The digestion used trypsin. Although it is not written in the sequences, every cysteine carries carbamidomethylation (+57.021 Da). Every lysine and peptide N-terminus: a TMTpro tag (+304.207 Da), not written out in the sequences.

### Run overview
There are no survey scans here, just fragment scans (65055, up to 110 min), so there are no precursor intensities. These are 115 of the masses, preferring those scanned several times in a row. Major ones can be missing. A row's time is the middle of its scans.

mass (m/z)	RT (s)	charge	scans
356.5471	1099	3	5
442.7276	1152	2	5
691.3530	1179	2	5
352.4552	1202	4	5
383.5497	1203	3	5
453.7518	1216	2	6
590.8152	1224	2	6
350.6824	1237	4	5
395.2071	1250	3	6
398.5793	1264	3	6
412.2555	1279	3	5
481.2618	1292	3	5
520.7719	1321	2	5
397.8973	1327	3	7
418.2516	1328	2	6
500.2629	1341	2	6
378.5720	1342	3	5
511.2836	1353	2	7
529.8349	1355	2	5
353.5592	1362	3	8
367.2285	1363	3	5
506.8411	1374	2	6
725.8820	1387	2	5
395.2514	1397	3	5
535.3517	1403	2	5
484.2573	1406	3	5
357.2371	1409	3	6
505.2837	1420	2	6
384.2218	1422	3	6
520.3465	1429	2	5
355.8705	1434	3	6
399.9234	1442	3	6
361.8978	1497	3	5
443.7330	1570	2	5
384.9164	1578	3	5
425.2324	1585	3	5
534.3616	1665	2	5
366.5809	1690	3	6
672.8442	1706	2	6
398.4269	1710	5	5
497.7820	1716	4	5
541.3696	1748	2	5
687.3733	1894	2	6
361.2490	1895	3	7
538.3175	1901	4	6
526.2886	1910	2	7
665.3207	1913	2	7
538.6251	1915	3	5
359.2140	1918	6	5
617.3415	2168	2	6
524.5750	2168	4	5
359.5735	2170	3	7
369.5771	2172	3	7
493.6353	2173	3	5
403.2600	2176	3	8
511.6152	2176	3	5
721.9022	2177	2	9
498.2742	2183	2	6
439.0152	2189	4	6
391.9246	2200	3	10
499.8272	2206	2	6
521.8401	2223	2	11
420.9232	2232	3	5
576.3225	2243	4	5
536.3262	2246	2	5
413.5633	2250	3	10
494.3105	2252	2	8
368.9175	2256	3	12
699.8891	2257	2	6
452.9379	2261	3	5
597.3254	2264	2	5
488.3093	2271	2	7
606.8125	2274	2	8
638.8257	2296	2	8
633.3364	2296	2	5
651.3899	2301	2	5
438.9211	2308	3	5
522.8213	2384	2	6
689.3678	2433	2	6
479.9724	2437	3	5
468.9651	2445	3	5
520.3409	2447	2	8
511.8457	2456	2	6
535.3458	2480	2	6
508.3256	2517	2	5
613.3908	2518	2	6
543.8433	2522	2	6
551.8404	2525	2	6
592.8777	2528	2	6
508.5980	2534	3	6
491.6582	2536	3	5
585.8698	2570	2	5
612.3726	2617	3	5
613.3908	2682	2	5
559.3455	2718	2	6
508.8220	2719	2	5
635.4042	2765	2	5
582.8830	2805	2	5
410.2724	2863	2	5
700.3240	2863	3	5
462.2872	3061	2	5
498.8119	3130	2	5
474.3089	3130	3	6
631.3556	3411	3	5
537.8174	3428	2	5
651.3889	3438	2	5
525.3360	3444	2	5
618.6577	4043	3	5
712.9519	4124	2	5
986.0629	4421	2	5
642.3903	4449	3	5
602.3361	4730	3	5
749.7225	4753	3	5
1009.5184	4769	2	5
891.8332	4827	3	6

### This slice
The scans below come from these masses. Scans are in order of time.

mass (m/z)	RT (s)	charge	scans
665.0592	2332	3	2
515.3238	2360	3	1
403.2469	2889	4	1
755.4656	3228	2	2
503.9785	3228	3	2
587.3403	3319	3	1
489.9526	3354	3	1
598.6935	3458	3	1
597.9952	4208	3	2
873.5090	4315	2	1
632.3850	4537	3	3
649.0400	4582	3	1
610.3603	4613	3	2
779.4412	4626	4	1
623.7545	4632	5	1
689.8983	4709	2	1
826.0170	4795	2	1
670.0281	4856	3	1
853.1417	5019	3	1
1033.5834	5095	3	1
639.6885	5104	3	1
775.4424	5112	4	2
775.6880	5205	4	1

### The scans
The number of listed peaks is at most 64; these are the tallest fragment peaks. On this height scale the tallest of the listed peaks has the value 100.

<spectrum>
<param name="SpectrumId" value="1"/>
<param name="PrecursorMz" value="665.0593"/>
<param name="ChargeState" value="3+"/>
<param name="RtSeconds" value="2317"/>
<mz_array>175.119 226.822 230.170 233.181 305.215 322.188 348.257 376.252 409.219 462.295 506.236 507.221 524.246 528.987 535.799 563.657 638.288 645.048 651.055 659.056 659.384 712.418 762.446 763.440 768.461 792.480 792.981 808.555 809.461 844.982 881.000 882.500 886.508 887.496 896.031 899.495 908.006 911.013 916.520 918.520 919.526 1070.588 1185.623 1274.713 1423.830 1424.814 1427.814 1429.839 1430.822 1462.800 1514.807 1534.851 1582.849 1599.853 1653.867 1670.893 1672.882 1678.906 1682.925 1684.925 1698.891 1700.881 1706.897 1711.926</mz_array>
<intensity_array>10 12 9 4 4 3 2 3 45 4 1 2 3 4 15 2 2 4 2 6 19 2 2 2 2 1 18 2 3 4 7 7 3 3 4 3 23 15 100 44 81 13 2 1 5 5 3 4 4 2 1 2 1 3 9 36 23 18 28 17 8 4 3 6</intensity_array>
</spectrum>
Fragment assignments:
175.119: y1 +R
322.188: y2 +F
409.219: y3 +S
524.246: y4 +D
638.288: y5 +N
1070.588: y6 +K
535.799: y6^2
1185.623: y7 +D
809.461: y8^2 +K
376.252: b1 +A
808.555: b2 +K
462.295: b3^2 +D
792.981: b6^2 +KND
506.236: y4-H2O
507.221: y4-NH3
348.257: a1
659.056: precursor-H2O^3
659.384: precursor-NH3^3
305.215: whole tag
Possible peptides:
1. AKDKNDSFR, secure

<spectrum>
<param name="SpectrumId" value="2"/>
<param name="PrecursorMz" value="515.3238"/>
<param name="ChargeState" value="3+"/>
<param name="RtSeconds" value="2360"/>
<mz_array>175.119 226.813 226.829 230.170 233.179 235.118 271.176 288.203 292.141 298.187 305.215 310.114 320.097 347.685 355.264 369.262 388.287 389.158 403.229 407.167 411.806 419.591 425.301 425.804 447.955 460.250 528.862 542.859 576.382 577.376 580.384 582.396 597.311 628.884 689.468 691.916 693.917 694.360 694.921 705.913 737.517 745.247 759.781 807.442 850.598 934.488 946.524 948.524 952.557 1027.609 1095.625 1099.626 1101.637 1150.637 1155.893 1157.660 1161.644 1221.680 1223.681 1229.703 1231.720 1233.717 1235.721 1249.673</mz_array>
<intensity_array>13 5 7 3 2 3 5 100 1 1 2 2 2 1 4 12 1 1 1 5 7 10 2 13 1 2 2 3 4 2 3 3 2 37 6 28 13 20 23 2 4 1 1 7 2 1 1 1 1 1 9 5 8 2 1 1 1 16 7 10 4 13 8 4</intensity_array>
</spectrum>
Fragment assignments:
175.119: y1 +R
288.203: y2 +I
403.229: y3 +D
460.250: y4 +G
597.311: y5 +H
694.360: y6 +P
347.685: y6^2
807.442: y7 +I
737.517: b1 +K
369.262: b1^2
850.598: b2 +I
425.804: b2^2
542.859: b4^2 +PH
628.884: b6^2 +GD
271.176: y2-NH3
235.118: int PH
292.141: int PHG
310.114: int HGD
407.167: int PHGD
305.215: whole tag
Possible peptides:
1. KIPHGDIR, secure

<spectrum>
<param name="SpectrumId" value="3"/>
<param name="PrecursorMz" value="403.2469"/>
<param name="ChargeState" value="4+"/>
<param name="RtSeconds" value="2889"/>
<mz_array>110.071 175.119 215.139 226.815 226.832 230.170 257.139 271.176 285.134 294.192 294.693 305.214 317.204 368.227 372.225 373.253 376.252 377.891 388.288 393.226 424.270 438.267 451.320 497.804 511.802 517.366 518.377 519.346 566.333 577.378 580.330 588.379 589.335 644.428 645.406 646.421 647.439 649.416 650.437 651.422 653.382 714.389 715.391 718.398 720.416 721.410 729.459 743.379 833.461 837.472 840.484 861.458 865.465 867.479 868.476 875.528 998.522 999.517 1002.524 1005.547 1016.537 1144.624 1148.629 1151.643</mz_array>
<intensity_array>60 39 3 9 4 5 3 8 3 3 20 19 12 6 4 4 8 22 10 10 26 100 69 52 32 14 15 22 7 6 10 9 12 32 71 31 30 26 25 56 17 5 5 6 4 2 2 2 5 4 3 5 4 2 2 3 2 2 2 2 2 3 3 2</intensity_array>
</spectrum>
Fragment assignments:
451.320: y1 +K
588.379: y2 +H
294.693: y2^2
368.227: y3^2 +F
376.252: b1 +A
317.204: b3^2 +TR
875.528: b5 +IE
438.267: b5^2
511.802: b6^2 +F
580.330: b7^2 +H
729.459: b4-NH3
110.071: Imm-H
305.214: whole tag
Possible peptides:
1. ATRIEFHK, secure

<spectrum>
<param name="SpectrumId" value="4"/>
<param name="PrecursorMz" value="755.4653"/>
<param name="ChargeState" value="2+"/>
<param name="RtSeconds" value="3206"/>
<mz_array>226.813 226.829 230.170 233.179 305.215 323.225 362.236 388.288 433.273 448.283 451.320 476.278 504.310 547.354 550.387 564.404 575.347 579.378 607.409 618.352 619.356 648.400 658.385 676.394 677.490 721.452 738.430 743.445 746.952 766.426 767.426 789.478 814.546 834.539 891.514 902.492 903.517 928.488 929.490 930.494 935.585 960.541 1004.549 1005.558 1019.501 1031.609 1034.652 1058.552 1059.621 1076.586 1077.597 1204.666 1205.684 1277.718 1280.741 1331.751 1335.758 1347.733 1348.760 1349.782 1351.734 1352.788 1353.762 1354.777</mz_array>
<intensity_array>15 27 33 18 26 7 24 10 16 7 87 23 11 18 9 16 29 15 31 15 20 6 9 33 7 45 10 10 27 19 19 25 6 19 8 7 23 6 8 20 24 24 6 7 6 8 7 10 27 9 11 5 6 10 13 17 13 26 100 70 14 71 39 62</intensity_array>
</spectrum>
Fragment assignments:
451.320: y1 +K
550.387: y2 +V
607.409: y3 +G
721.452: y4 +N
834.539: y5 +I
935.585: y6 +T
1034.652: y7 +V
362.236: b1 +G
476.278: b2 +N
575.347: b3 +V
676.394: b4 +T
789.478: b5 +I
903.517: b6 +N
960.541: b7 +G
658.385: b4-H2O
448.283: a2
547.354: a3
648.400: a4
746.952: precursor-NH3^2
305.215: whole tag
Possible peptides:
1. GNVTINGVK, secure

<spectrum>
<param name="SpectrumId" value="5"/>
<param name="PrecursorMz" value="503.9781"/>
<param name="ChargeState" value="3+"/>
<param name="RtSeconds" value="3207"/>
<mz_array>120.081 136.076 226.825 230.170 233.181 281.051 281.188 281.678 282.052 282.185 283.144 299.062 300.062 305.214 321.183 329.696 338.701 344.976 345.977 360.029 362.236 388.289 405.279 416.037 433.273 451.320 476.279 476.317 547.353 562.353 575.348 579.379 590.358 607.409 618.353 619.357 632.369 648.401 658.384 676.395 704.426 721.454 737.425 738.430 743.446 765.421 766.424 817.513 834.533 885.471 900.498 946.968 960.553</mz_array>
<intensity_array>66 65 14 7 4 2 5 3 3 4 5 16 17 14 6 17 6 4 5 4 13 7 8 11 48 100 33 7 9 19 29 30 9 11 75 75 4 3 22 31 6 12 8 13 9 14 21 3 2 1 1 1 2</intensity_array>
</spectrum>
The same neutral mass as scan 4, at another charge and at about the same time. Shared peaks include scan 4's b1, b2, b3, b4, y1, y3, y4 and y5.
Fragment assignments:
451.320: y1 +K
607.409: y3 +GV
721.454: y4 +N
834.533: y5 +I
362.236: b1 +G
476.279: b2 +N
575.348: b3 +V
676.395: b4 +T
704.426: y4-NH3
817.513: y5-NH3
658.384: b4-H2O
547.353: a3
648.401: a4
305.214: whole tag
Possible peptides:
1. GNVTINGVK, secure

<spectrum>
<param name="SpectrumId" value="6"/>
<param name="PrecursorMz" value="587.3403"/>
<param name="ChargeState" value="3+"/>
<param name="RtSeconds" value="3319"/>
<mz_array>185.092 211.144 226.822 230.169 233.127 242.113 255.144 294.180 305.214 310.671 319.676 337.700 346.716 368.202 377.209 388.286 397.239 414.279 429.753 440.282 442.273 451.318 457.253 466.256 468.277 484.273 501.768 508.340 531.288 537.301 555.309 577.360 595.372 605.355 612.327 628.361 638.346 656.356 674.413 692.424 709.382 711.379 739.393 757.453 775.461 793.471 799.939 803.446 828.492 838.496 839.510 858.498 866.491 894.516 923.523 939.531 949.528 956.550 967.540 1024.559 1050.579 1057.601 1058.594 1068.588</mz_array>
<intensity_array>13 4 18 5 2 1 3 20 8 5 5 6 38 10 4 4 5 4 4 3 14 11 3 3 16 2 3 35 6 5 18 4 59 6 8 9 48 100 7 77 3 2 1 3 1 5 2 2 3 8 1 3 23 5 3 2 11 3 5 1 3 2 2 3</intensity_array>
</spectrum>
Fragment assignments:
451.318: y1 +K
508.340: y2 +G
595.372: y3 +S
692.424: y4 +P
346.716: y4^2
793.471: y5 +T
397.239: y5^2
894.516: y6 +T
468.277: b1 +Y
555.309: b2 +S
656.356: b3 +T
866.491: b5 +PI
967.540: b6 +T
1068.588: b7 +T
577.360: y3-H2O
674.413: y4-H2O
775.461: y5-H2O
537.301: b2-H2O
638.346: b3-H2O
949.528: b6-H2O
1050.579: b7-H2O
440.282: a1
628.361: a3
838.496: a5
185.092: int PS
211.144: int PI
242.113: int PSG
305.214: whole tag
Possible peptides:
1. YSTPITTPSGK, secure
Looks chimeric with: HPYTQALLSATPR (3+, m/z 587.00): y5 531.288, y7 757.453, y8 828.492, y9 956.550, y10 1057.601

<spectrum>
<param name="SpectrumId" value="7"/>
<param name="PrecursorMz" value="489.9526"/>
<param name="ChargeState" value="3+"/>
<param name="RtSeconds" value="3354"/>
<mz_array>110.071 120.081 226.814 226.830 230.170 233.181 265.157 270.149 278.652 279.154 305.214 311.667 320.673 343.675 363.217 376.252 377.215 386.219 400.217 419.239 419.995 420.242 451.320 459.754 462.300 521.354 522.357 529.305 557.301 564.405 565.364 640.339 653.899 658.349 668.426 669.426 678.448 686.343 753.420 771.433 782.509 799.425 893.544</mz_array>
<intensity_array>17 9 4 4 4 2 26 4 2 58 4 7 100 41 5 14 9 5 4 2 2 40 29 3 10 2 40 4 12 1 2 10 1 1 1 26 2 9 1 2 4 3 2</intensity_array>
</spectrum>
Fragment assignments:
451.320: y1 +K
522.357: y2 +A
669.426: y3 +F
782.509: y4 +I
658.349: a3
120.081: Imm-F
305.214: whole tag
Possible peptides:
1. FSM[Oxidation]IFAK, uncertain

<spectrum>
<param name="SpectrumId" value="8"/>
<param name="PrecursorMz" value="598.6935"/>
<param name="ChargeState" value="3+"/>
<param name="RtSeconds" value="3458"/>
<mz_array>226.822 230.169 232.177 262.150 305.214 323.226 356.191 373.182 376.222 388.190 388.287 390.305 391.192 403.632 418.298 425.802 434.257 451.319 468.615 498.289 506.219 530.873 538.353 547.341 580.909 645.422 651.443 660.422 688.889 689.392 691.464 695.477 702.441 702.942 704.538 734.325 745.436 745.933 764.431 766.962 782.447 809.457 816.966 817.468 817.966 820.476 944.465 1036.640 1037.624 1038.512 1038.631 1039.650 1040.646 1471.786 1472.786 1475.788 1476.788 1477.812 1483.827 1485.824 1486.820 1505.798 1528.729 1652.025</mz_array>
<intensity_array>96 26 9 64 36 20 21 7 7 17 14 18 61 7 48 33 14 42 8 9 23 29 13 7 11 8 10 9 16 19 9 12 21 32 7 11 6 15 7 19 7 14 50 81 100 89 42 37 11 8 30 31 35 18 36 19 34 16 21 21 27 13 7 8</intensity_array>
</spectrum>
Fragment assignments:
262.150: y2 +SR
391.192: y3 +E
506.219: y4 +D
734.325: y6 +VE
944.465: y8 +PL
688.889: y9^2 +K
418.298: b1 +I
425.802: b2^2 +K
530.873: b4^2 +PL
702.441: b7^2 +VED
766.962: b8^2 +E
373.182: y3-H2O
390.305: a1
305.214: whole tag
689.392: y9^2 13C
702.942: b7^2 13C
Possible peptides:
1. IKPLVEDESR, secure

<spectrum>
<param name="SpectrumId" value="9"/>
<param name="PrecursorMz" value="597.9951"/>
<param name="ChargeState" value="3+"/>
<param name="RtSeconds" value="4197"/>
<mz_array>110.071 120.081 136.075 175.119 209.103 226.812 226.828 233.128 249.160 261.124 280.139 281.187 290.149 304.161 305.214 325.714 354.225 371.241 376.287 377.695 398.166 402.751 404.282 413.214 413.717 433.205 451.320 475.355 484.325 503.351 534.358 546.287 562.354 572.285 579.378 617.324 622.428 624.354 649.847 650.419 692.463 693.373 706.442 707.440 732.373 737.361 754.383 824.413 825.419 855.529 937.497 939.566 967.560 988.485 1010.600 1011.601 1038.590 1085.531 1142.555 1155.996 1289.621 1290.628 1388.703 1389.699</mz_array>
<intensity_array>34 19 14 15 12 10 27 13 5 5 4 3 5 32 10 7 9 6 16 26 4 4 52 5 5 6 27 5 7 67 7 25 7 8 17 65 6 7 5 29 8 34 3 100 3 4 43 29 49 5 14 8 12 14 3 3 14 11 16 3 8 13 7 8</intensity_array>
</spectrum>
Fragment assignments:
175.119: y1 +R
304.161: y2 +E
433.205: y3 +E
546.287: y4 +L
617.324: y5 +A
754.383: y6 +H
377.695: y6^2
825.419: y7 +A
413.214: y7^2
988.485: y8 +Y
1085.531: y9 +P
1142.555: y10 +G
1289.621: y11 +F
1388.703: y12 +V
404.282: b1 +V
503.351: b2 +V
650.419: b3 +F
707.440: b4 +G
967.560: b6 +PY
1038.590: b7 +A
737.361: y6-NH3
376.287: a1
475.355: a2
622.428: a3
939.566: a6
1010.600: a7
209.103: int AH
233.128: int PY-CO
261.124: int PY
280.139: int AHA
110.071: Imm-H
120.081: Imm-F
136.075: Imm-Y
305.214: whole tag
413.717: y7^2 13C
1011.601: a7 13C
1389.699: y12 13C
Possible peptides:
1. VVFGPYAHALEER, secure
Looks chimeric with: TSAEMLYLQK (3+, m/z 598.01): y1 451.320, y2 579.378, y3 692.463, b4 693.373, b5 824.413, y4 855.529, b6 937.497

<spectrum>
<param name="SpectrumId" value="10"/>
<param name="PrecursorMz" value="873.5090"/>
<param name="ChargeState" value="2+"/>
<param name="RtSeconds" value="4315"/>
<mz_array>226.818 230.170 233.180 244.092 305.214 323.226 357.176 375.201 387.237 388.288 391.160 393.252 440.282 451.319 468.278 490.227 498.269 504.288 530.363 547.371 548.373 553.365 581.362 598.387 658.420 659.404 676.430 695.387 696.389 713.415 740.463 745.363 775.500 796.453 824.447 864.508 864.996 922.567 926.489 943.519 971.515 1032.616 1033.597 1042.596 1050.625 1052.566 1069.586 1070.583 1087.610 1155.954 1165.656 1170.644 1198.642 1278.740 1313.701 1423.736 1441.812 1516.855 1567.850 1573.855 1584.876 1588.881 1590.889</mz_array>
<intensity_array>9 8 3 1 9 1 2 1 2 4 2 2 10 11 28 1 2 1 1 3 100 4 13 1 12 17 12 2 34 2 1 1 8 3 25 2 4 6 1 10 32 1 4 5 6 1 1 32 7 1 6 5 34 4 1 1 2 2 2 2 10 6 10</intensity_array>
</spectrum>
Fragment assignments:
451.319: y1 +K
548.373: y2 +P
676.430: y3 +Q
775.500: y4 +V
922.567: y5 +F
1050.625: y6 +Q
1165.656: y7 +D
1278.740: y8 +I
468.278: b1 +Y
581.362: b2 +I
696.389: b3 +D
824.447: b4 +Q
971.515: b5 +F
1070.583: b6 +V
1198.642: b7 +Q
530.363: y2-H2O
658.420: y3-H2O
659.404: y3-NH3
1033.597: y6-NH3
1052.566: b6-H2O
440.282: a1
553.365: a2
796.453: a4
943.519: a5
1042.596: a6
1170.644: a7
864.508: precursor-H2O^2
864.996: precursor-NH3^2
244.092: int DQ
357.176: int IDQ
375.201: int QFV
391.160: int DQF
490.227: int DQFV
305.214: whole tag
Possible peptides:
1. YIDQFVQPK, secure

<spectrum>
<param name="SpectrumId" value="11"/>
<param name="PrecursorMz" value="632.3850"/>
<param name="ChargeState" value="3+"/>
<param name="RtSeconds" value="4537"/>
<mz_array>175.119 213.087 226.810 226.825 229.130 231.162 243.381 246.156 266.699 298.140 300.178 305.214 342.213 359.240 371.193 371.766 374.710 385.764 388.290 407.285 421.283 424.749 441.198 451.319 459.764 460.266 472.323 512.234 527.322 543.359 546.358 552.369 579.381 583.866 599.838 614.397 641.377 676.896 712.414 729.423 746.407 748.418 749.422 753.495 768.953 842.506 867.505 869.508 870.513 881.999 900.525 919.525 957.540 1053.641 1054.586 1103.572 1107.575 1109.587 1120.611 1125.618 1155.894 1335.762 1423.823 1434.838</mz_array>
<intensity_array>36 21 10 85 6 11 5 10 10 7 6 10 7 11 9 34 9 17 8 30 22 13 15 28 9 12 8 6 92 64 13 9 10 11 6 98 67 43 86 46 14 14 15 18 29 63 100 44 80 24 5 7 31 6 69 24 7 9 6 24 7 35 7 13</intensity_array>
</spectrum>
Fragment assignments:
175.119: y1 +R
246.156: y2 +A
359.240: y3 +I
472.323: y4 +I
543.359: y5 +A
614.397: y6 +A
729.423: y7 +D
842.506: y8 +I
957.540: y9 +D
1054.586: y10 +P
1125.618: y11 +A
1335.762: y13 +PL
1434.838: y14 +V
231.162: b1^2 +R
385.764: b4^2 +VPL
421.283: b5^2 +A
1053.641: b7 +PD
527.322: b7^2
583.866: b8^2 +I
641.377: b9^2 +D
676.896: b10^2 +A
1423.823: b11 +A
712.414: b11^2
768.953: b12^2 +I
229.130: y2-NH3
342.213: y3-NH3
753.495: b4-NH3
213.087: int PD
371.193: int IDAA
441.198: int PDID
512.234: int PDIDA
305.214: whole tag
Possible peptides:
1. RVPLAPDIDAAIIAR, secure

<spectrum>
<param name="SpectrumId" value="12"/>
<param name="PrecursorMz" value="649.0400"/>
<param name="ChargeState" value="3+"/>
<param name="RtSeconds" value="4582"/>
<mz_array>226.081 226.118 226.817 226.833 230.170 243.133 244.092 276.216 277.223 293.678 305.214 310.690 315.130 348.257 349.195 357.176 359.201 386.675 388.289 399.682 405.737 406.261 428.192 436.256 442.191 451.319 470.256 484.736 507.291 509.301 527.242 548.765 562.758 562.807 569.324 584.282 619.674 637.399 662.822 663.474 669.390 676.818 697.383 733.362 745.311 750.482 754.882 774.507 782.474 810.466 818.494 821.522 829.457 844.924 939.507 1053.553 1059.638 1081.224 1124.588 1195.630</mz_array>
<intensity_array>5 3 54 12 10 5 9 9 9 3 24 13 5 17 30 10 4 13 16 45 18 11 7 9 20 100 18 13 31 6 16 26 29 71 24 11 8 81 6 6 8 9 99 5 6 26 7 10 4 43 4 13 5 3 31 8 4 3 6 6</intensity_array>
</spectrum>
Fragment assignments:
451.319: y1 +K
637.399: y2 +W
750.482: y3 +L
821.522: y4 +A
406.261: b1 +T
569.324: b2 +Y
697.383: b3 +Q
810.466: b4 +I
939.507: b5 +E
1053.553: b6 +N
1124.588: b7 +A
1195.630: b8 +A
310.690: y2-NH3^2
669.390: a3
782.474: a4
226.081: int EN-H2O
243.133: int IE
244.092: int EN
315.130: int ENA
357.176: int IEN
305.214: whole tag
Possible peptides:
1. TYQIENAALWK, secure

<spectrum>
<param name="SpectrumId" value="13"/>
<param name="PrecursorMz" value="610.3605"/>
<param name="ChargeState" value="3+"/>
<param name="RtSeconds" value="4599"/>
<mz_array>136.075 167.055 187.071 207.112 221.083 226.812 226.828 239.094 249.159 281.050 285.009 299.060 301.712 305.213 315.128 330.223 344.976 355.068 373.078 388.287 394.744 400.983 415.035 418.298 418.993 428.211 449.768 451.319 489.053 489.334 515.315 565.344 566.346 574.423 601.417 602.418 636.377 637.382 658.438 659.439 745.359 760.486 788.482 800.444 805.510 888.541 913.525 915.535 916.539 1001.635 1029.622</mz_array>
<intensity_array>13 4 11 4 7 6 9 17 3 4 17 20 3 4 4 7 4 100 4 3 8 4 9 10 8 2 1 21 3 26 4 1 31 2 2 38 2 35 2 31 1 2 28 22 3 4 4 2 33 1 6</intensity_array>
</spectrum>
Fragment assignments:
451.319: y1 +K
566.346: y2 +D
637.382: y3 +A
800.444: y4 +Y
913.525: y5 +L
418.298: b1 +L
489.334: b2 +A
602.418: b3 +L
659.439: b4 +G
788.482: b5 +E
916.539: b6 +Q
1029.622: b7 +L
574.423: a3
760.486: a5
888.541: a6
1001.635: a7
187.071: int GE
315.128: int GEQ
428.211: int LGEQ
136.075: Imm-Y
305.213: whole tag
Possible peptides:
1. LALGEQLYADK, secure

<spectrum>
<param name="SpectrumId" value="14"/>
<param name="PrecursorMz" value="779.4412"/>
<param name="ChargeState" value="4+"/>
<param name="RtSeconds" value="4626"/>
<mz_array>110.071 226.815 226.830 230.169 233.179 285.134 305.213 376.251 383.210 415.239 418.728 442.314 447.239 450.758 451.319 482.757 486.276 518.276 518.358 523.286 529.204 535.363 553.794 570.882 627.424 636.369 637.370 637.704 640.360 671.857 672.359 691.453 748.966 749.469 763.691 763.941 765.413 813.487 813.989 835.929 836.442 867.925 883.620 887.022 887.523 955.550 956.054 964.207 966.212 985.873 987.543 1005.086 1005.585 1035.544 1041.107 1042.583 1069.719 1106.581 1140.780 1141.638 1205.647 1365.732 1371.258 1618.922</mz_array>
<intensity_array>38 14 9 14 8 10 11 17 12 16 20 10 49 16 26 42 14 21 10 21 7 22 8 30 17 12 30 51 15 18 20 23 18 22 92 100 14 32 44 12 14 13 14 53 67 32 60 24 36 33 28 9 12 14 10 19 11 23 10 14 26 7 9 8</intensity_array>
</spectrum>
Fragment assignments:
451.319: y1 +K
883.620: y2 +K
442.314: y2^2
1069.719: y4 +SV
535.363: y4^2
570.882: y5^2 +A
627.424: y6^2 +L
691.453: y7^2 +Q
748.966: y8^2 +D
813.487: y9^2 +E
887.022: y10^2 +F
955.550: y11^2 +H
637.370: y11^3
1005.086: y12^2 +V
376.251: b1 +A
523.286: b2 +M[Oxidation]
636.369: b3 +I
765.413: b4 +E
836.442: b5 +A
1035.544: b8 +GAA
1106.581: b9 +A
1205.647: b10 +V
671.857: b11^2 +H
1042.583: b9-CH4SO
529.204: int HFED
110.071: Imm-H
305.213: whole tag
637.704: y11^3 13C
672.359: b11^2 13C
749.469: y8^2 13C
813.989: y9^2 13C
887.523: y10^2 13C
956.054: y11^2 13C
1005.585: y12^2 13C
Possible peptides:
1. AM[Oxidation]IEAGAAAVHFEDQLASVKK, probable
2. SMIEAGAAAVHFEDQLASVKK, outside chance
Different peptides fit this precursor.

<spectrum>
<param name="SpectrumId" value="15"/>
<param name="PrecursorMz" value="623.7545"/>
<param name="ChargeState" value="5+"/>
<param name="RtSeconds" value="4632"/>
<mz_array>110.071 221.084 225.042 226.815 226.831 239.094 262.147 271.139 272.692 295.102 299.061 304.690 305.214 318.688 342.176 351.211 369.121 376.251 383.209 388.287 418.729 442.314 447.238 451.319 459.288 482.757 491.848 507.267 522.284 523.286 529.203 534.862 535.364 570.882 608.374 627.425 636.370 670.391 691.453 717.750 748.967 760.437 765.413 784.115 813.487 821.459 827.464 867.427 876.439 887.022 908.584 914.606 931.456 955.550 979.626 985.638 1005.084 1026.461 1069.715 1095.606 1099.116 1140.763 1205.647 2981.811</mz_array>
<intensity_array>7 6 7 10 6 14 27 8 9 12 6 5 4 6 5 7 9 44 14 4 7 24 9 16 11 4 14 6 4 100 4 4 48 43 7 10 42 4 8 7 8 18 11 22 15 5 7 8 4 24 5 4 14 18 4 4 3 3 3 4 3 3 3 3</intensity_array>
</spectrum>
The same neutral mass as scan 14, at another charge and at about the same time. The peaks in common include scan 14's y5^2, y6^2, y7^2, y8^2, y9^2, y10^2, y11^2 and y12^2.
Fragment assignments:
451.319: y1 +K
442.314: y2^2 +K
491.848: y3^2 +V
1069.715: y4 +S
535.364: y4^2
1140.763: y5 +A
570.882: y5^2
627.425: y6^2 +L
691.453: y7^2 +Q
748.967: y8^2 +D
813.487: y9^2 +E
887.022: y10^2 +F
955.550: y11^2 +H
1005.084: y12^2 +V
670.391: y12^3
717.750: y14^3 +AA
760.437: y16^3 +GA
784.115: y17^3 +A
376.251: b1 +A
523.286: b2 +M[Oxidation]
636.370: b3 +I
765.413: b4 +E
1205.647: b10
867.427: b14^2
931.456: b15^2 +Q
459.288: b2-CH4SO
608.374: a3
271.139: int AGAA
529.203: int HFED
110.071: Imm-H
305.214: whole tag
Possible peptides:
1. AM[Oxidation]IEAGAAAVHFEDQLASVKK, probable
2. SMIEAGAAAVHFEDQLASVKK, outside chance
Different peptides fit this precursor.

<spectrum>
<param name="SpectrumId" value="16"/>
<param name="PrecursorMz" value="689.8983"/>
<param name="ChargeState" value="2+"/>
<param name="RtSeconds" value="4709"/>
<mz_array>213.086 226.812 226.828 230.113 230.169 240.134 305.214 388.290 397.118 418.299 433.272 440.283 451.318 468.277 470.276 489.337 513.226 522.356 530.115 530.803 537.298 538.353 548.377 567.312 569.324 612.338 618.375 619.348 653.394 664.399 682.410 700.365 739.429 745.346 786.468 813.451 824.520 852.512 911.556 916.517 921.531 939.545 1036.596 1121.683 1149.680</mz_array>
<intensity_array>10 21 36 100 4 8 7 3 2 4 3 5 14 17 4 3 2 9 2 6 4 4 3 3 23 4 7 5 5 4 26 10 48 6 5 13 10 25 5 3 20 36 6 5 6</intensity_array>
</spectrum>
Fragment assignments:
230.113: y2 +PN
468.277: b1 +Y
569.324: b2 +T
682.410: b3 +I
739.429: b4 +G
852.512: b5 +I
939.545: b6 +S
1036.596: b7 +P
1149.680: b8 +I
213.086: y2-NH3
664.399: b3-H2O
921.531: b6-H2O
440.283: a1
824.520: a5
1121.683: a8
305.214: whole tag
Possible peptides:
1. YTIGISPIPN, secure

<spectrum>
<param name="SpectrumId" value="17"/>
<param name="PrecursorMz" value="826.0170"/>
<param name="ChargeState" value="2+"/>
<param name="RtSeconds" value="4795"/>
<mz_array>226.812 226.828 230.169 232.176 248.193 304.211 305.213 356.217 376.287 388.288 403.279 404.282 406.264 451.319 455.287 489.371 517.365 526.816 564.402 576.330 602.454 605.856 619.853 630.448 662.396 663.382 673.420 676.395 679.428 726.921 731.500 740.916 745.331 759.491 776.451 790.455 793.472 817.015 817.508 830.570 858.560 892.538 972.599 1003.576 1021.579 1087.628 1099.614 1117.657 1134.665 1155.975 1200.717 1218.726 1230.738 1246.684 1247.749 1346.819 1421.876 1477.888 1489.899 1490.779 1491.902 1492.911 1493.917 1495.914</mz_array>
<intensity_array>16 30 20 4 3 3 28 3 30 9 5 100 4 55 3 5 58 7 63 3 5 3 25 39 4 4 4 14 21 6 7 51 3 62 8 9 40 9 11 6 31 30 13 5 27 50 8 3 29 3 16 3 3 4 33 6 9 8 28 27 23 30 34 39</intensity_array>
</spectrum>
Fragment assignments:
451.319: y1 +K
564.402: y2 +L
679.428: y3 +D
793.472: y4 +N
892.538: y5 +V
1021.579: y6 +E
1134.665: y7 +L
1247.749: y8 +I
404.282: b1 +V
517.365: b2 +I
630.448: b3 +L
759.491: b4 +E
858.560: b5 +V
972.599: b6 +N
1087.628: b7 +D
1200.717: b8 +L
662.396: y3-NH3
776.451: y4-NH3
1003.576: y6-H2O
376.287: a1
489.371: a2
602.454: a3
731.500: a4
830.570: a5
817.015: precursor-H2O^2
817.508: precursor-NH3^2
356.217: int ILE
455.287: int ILEV
305.213: whole tag
Possible peptides:
1. VILEVNDLK, secure

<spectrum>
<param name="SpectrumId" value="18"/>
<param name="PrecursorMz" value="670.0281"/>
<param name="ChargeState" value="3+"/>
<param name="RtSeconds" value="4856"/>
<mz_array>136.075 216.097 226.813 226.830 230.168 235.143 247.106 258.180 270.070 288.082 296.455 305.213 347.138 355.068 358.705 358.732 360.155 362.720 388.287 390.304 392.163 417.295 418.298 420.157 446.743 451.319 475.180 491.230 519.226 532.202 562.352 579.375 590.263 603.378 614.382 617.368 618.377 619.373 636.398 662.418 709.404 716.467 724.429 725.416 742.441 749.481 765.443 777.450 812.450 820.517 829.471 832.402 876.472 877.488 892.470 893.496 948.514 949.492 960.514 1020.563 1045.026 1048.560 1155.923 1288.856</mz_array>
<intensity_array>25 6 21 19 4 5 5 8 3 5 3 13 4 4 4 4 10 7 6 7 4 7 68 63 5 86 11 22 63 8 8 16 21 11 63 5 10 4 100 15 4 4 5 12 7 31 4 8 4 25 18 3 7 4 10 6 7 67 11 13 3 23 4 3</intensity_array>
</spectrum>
Fragment assignments:
451.319: y1 +K
614.382: y2 +Y
742.441: y3 +Q
829.471: y4 +S
960.514: y5 +M
418.298: b1 +L
662.418: b3 +PF
777.450: b4 +D
892.470: b5 +D
949.492: b6 +G
1048.560: b7 +V
724.429: y3-H2O
725.416: y3-NH3
812.450: y4-NH3
390.304: a1
1020.563: a7
216.097: int SQ
288.082: int DDG
347.138: int MSQ
360.155: int PFD
475.180: int PFDD
532.202: int PFDDG
136.075: Imm-Y
305.213: whole tag
Possible peptides:
1. LPFDDGVMSQYK, secure

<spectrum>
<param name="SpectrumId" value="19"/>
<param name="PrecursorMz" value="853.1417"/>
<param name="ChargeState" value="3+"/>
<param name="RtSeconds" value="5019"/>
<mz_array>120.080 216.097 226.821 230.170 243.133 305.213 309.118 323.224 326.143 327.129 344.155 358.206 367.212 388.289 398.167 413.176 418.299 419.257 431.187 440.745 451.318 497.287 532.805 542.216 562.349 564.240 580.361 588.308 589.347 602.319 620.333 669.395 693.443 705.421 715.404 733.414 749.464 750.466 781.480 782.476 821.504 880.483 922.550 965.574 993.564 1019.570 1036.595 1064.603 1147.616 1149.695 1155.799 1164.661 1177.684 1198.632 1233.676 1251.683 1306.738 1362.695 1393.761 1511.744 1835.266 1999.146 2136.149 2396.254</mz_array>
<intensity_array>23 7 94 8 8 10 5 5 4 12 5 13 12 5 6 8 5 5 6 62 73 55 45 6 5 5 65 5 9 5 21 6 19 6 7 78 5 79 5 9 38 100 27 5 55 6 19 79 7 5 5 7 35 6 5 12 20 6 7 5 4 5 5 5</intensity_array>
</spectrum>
Fragment assignments:
451.318: y1 +K
580.361: y2 +E
693.443: y3 +L
750.466: y4 +G
821.504: y5 +A
922.550: y6 +T
1036.595: y7 +N
1164.661: y8 +Q
1251.683: y9 +S
419.257: b1 +N
620.333: b4 +GGS
733.414: b5 +L
880.483: b6 +F
993.564: b7 +L
1064.603: b8 +A
1177.684: b9 +I
1306.738: b10 +E
1393.761: b11 +S
562.349: y2-H2O
1019.570: y7-NH3
1147.616: y8-NH3
1233.676: y9-H2O
602.319: b4-H2O
715.404: b5-H2O
705.421: a5
965.574: a7
1149.695: a9
216.097: int SQ
243.133: int IE
326.143: int QNT-H2O
344.155: int QNT
431.187: int SQNT
120.080: Imm-F
305.213: whole tag
Possible peptides:
1. NGGSLFLAIESQNTAGLEK, secure

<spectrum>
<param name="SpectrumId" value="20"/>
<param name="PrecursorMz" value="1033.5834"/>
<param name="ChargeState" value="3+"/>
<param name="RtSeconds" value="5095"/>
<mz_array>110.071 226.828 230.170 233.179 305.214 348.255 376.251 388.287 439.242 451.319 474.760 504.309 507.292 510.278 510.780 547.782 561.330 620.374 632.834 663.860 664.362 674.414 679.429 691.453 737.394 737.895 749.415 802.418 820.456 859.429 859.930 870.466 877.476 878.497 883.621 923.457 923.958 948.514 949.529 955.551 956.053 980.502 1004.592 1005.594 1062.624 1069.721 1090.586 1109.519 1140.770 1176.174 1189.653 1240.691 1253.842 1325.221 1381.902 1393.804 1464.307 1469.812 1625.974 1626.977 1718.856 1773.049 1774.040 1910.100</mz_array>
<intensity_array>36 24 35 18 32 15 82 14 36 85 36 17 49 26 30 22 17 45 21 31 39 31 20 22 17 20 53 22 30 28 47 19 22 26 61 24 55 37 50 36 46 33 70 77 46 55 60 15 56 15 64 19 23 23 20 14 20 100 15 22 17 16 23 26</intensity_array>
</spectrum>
Relative to scan 14, the neutral mass is about 16.01 Da lighter. The peaks in common include scan 14's b1, y1, y2, y4, y7^2 and y11^2. Shifted by that mass, divided by the ion's charge: scan 14's b3 to 620.374, b4 to 749.415, b9 to 1090.586, b10 to 1189.653, b11^2 to 663.860.
Fragment assignments:
451.319: y1 +K
883.621: y2 +K
1069.721: y4 +SV
1253.842: y6 +LA
1381.902: y7 +Q
691.453: y7^2
1625.974: y9 +ED
1773.049: y10 +F
1910.100: y11 +H
955.551: y11^2
376.251: b1 +A
507.292: b2 +M
620.374: b3 +I
749.415: b4 +E
820.456: b5 +A
877.476: b6 +G
948.514: b7 +A
1090.586: b9 +AA
1189.653: b10 +V
663.860: b11^2 +H
737.394: b12^2 +F
859.429: b14^2 +ED
923.457: b15^2 +Q
348.255: a1
110.071: Imm-H
305.214: whole tag
664.362: b11^2 13C
737.895: b12^2 13C
859.930: b14^2 13C
956.053: y11^2 13C
1626.977: y9 13C
1774.040: y10 13C
Possible peptides:
1. AMIEAGAAAVHFEDQLASVKK, secure

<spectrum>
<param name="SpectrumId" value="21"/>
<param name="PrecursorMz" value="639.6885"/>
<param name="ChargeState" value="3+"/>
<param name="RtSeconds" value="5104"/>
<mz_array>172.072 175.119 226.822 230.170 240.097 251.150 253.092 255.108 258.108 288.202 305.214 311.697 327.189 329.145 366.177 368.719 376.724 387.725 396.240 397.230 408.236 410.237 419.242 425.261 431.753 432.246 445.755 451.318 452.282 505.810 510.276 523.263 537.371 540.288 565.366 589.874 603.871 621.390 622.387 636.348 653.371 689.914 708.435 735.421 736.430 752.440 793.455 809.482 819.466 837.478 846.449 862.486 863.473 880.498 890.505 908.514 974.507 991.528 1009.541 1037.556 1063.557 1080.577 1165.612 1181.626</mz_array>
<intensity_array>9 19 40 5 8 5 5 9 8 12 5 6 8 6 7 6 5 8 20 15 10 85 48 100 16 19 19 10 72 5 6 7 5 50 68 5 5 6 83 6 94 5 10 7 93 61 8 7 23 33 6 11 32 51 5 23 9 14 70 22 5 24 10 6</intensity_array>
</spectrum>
Fragment assignments:
175.119: y1 +R
288.202: y2 +L
425.261: y3 +H
540.288: y4 +D
653.371: y5 +I
327.189: y5^2
752.440: y6 +V
376.724: y6^2
880.498: y7 +Q
1009.541: y8 +E
1080.577: y9 +A
1181.626: y10 +T
452.282: b1 +F
565.366: b2 +L
622.387: b3 +G
736.430: b4 +N
837.478: b5 +T
908.514: b6 +A
1037.556: b7 +E
1165.612: b8 +Q
408.236: y3-NH3
523.263: y4-NH3
636.348: y5-NH3
862.486: y7-H2O
863.473: y7-NH3
991.528: y8-H2O
1063.557: y9-NH3
819.466: b5-H2O
890.505: b6-H2O
537.371: a2
708.435: a4
809.482: a5
172.072: int GN
240.097: int EQ-H2O
251.150: int HL
253.092: int DH
258.108: int EQ
329.145: int AEQ
366.177: int IDH
305.214: whole tag
Possible peptides:
1. FLGNTAEQVIDHLR, secure

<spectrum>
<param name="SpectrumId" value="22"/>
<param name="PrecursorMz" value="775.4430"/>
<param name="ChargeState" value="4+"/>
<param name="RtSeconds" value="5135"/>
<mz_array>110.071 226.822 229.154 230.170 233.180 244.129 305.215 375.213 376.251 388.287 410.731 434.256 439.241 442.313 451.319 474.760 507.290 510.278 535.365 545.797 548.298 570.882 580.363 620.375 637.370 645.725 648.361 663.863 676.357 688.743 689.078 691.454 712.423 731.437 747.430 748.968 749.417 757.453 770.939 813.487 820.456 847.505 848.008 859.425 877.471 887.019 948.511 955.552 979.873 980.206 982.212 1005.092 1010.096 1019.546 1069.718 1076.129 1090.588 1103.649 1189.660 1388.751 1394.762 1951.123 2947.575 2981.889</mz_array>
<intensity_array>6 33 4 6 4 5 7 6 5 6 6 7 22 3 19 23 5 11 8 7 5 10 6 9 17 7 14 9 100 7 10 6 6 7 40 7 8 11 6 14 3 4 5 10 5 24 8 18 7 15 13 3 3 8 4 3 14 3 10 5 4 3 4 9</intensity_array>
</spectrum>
Same neutral mass as scan 20, at another charge. Recurring here: that scan's b9, b10, b11^2, b14^2, y1, y4, y7^2 and y11^2.
Fragment assignments:
451.319: y1 +K
442.313: y2^2 +K
1069.718: y4 +SV
535.365: y4^2
570.882: y5^2 +A
691.454: y7^2 +QL
748.968: y8^2 +D
813.487: y9^2 +E
887.019: y10^2 +F
955.552: y11^2 +H
637.370: y11^3
1005.092: y12^2 +V
1076.129: y14^2 +AA
376.251: b1 +A
507.290: b2 +M
620.375: b3 +I
749.417: b4 +E
820.456: b5 +A
877.471: b6 +G
948.511: b7 +A
1019.546: b8 +A
1090.588: b9 +A
1189.660: b10 +V
663.863: b11^2 +H
859.425: b14^2 +FED
770.939: precursor-H2O^4
110.071: Imm-H
305.215: whole tag
Possible peptides:
1. AMIEAGAAAVHFEDQLASVKK, secure

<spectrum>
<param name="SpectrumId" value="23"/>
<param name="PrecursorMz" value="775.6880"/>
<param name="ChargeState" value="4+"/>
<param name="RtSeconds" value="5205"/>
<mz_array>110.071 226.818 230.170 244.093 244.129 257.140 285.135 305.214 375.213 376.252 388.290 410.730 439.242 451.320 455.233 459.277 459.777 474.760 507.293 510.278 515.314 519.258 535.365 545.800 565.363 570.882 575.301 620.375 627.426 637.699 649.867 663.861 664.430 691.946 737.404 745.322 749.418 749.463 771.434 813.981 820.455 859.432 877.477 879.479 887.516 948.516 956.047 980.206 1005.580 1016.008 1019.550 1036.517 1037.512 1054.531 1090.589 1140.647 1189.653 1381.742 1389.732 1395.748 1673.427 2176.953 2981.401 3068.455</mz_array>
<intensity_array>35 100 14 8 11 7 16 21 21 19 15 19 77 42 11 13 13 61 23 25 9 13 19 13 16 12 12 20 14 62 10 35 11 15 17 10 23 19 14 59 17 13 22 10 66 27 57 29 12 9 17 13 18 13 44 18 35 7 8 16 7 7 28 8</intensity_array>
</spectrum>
Compared with scan 22, this peptide measures about 0.98 Da heavier. The peaks in common include scan 22's b8, b9, b10, b11^2, b14^2, y1, y4^2 and y5^2. Moved by the same mass, divided by the ion's charge: scan 22's y7^2 to 691.946, y8^2 to 749.463, y9^2 to 813.981, y10^2 to 887.516, y11^2 to 956.047.
Fragment assignments:
451.320: y1 +K
535.365: y4^2 +SVK
570.882: y5^2 +A
627.426: y6^2 +L
691.946: y7^2 +Q[Deamidated]
749.463: y8^2 +D
813.981: y9^2 +E
887.516: y10^2 +F
956.047: y11^2 +H
637.699: y11^3
1005.580: y12^2 +V
1140.647: y16^2
376.252: b1 +A
507.293: b2 +M
620.375: b3 +I
749.418: b4 +E
820.455: b5 +A
877.477: b6 +G
948.516: b7 +A
1019.550: b8 +A
1090.589: b9 +A
1189.653: b10 +V
663.861: b11^2 +H
859.432: b14^2 +FED
1016.008: b17^2 +Q[Deamidated]LA
771.434: precursor-NH3^4
257.140: int HF-CO
285.135: int HF
110.071: Imm-H
305.214: whole tag
Possible peptides:
1. AMIEAGAAAVHFEDQ[Deamidated]LASVKK, secure

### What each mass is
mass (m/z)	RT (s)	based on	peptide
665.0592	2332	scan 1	AKDKNDSFR
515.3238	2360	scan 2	KIPHGDIR
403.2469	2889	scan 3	ATRIEFHK
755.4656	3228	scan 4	GNVTINGVK
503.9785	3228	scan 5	GNVTINGVK
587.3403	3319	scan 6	YSTPITTPSGK
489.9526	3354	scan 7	FSM[Oxidation]IFAK (uncertain)
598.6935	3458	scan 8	IKPLVEDESR
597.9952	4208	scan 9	VVFGPYAHALEER
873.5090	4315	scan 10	YIDQFVQPK
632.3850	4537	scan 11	RVPLAPDIDAAIIAR
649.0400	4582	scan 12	TYQIENAALWK
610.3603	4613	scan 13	LALGEQLYADK
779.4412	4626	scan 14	AM[Oxidation]IEAGAAAVHFEDQLASVKK
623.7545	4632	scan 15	AM[Oxidation]IEAGAAAVHFEDQLASVKK
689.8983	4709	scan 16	YTIGISPIPN
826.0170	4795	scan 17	VILEVNDLK
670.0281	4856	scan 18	LPFDDGVMSQYK
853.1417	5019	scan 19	NGGSLFLAIESQNTAGLEK
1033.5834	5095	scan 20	AMIEAGAAAVHFEDQLASVKK
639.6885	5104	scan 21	FLGNTAEQVIDHLR
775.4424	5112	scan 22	AMIEAGAAAVHFEDQLASVKK
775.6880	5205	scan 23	AMIEAGAAAVHFEDQ[Deamidated]LASVKK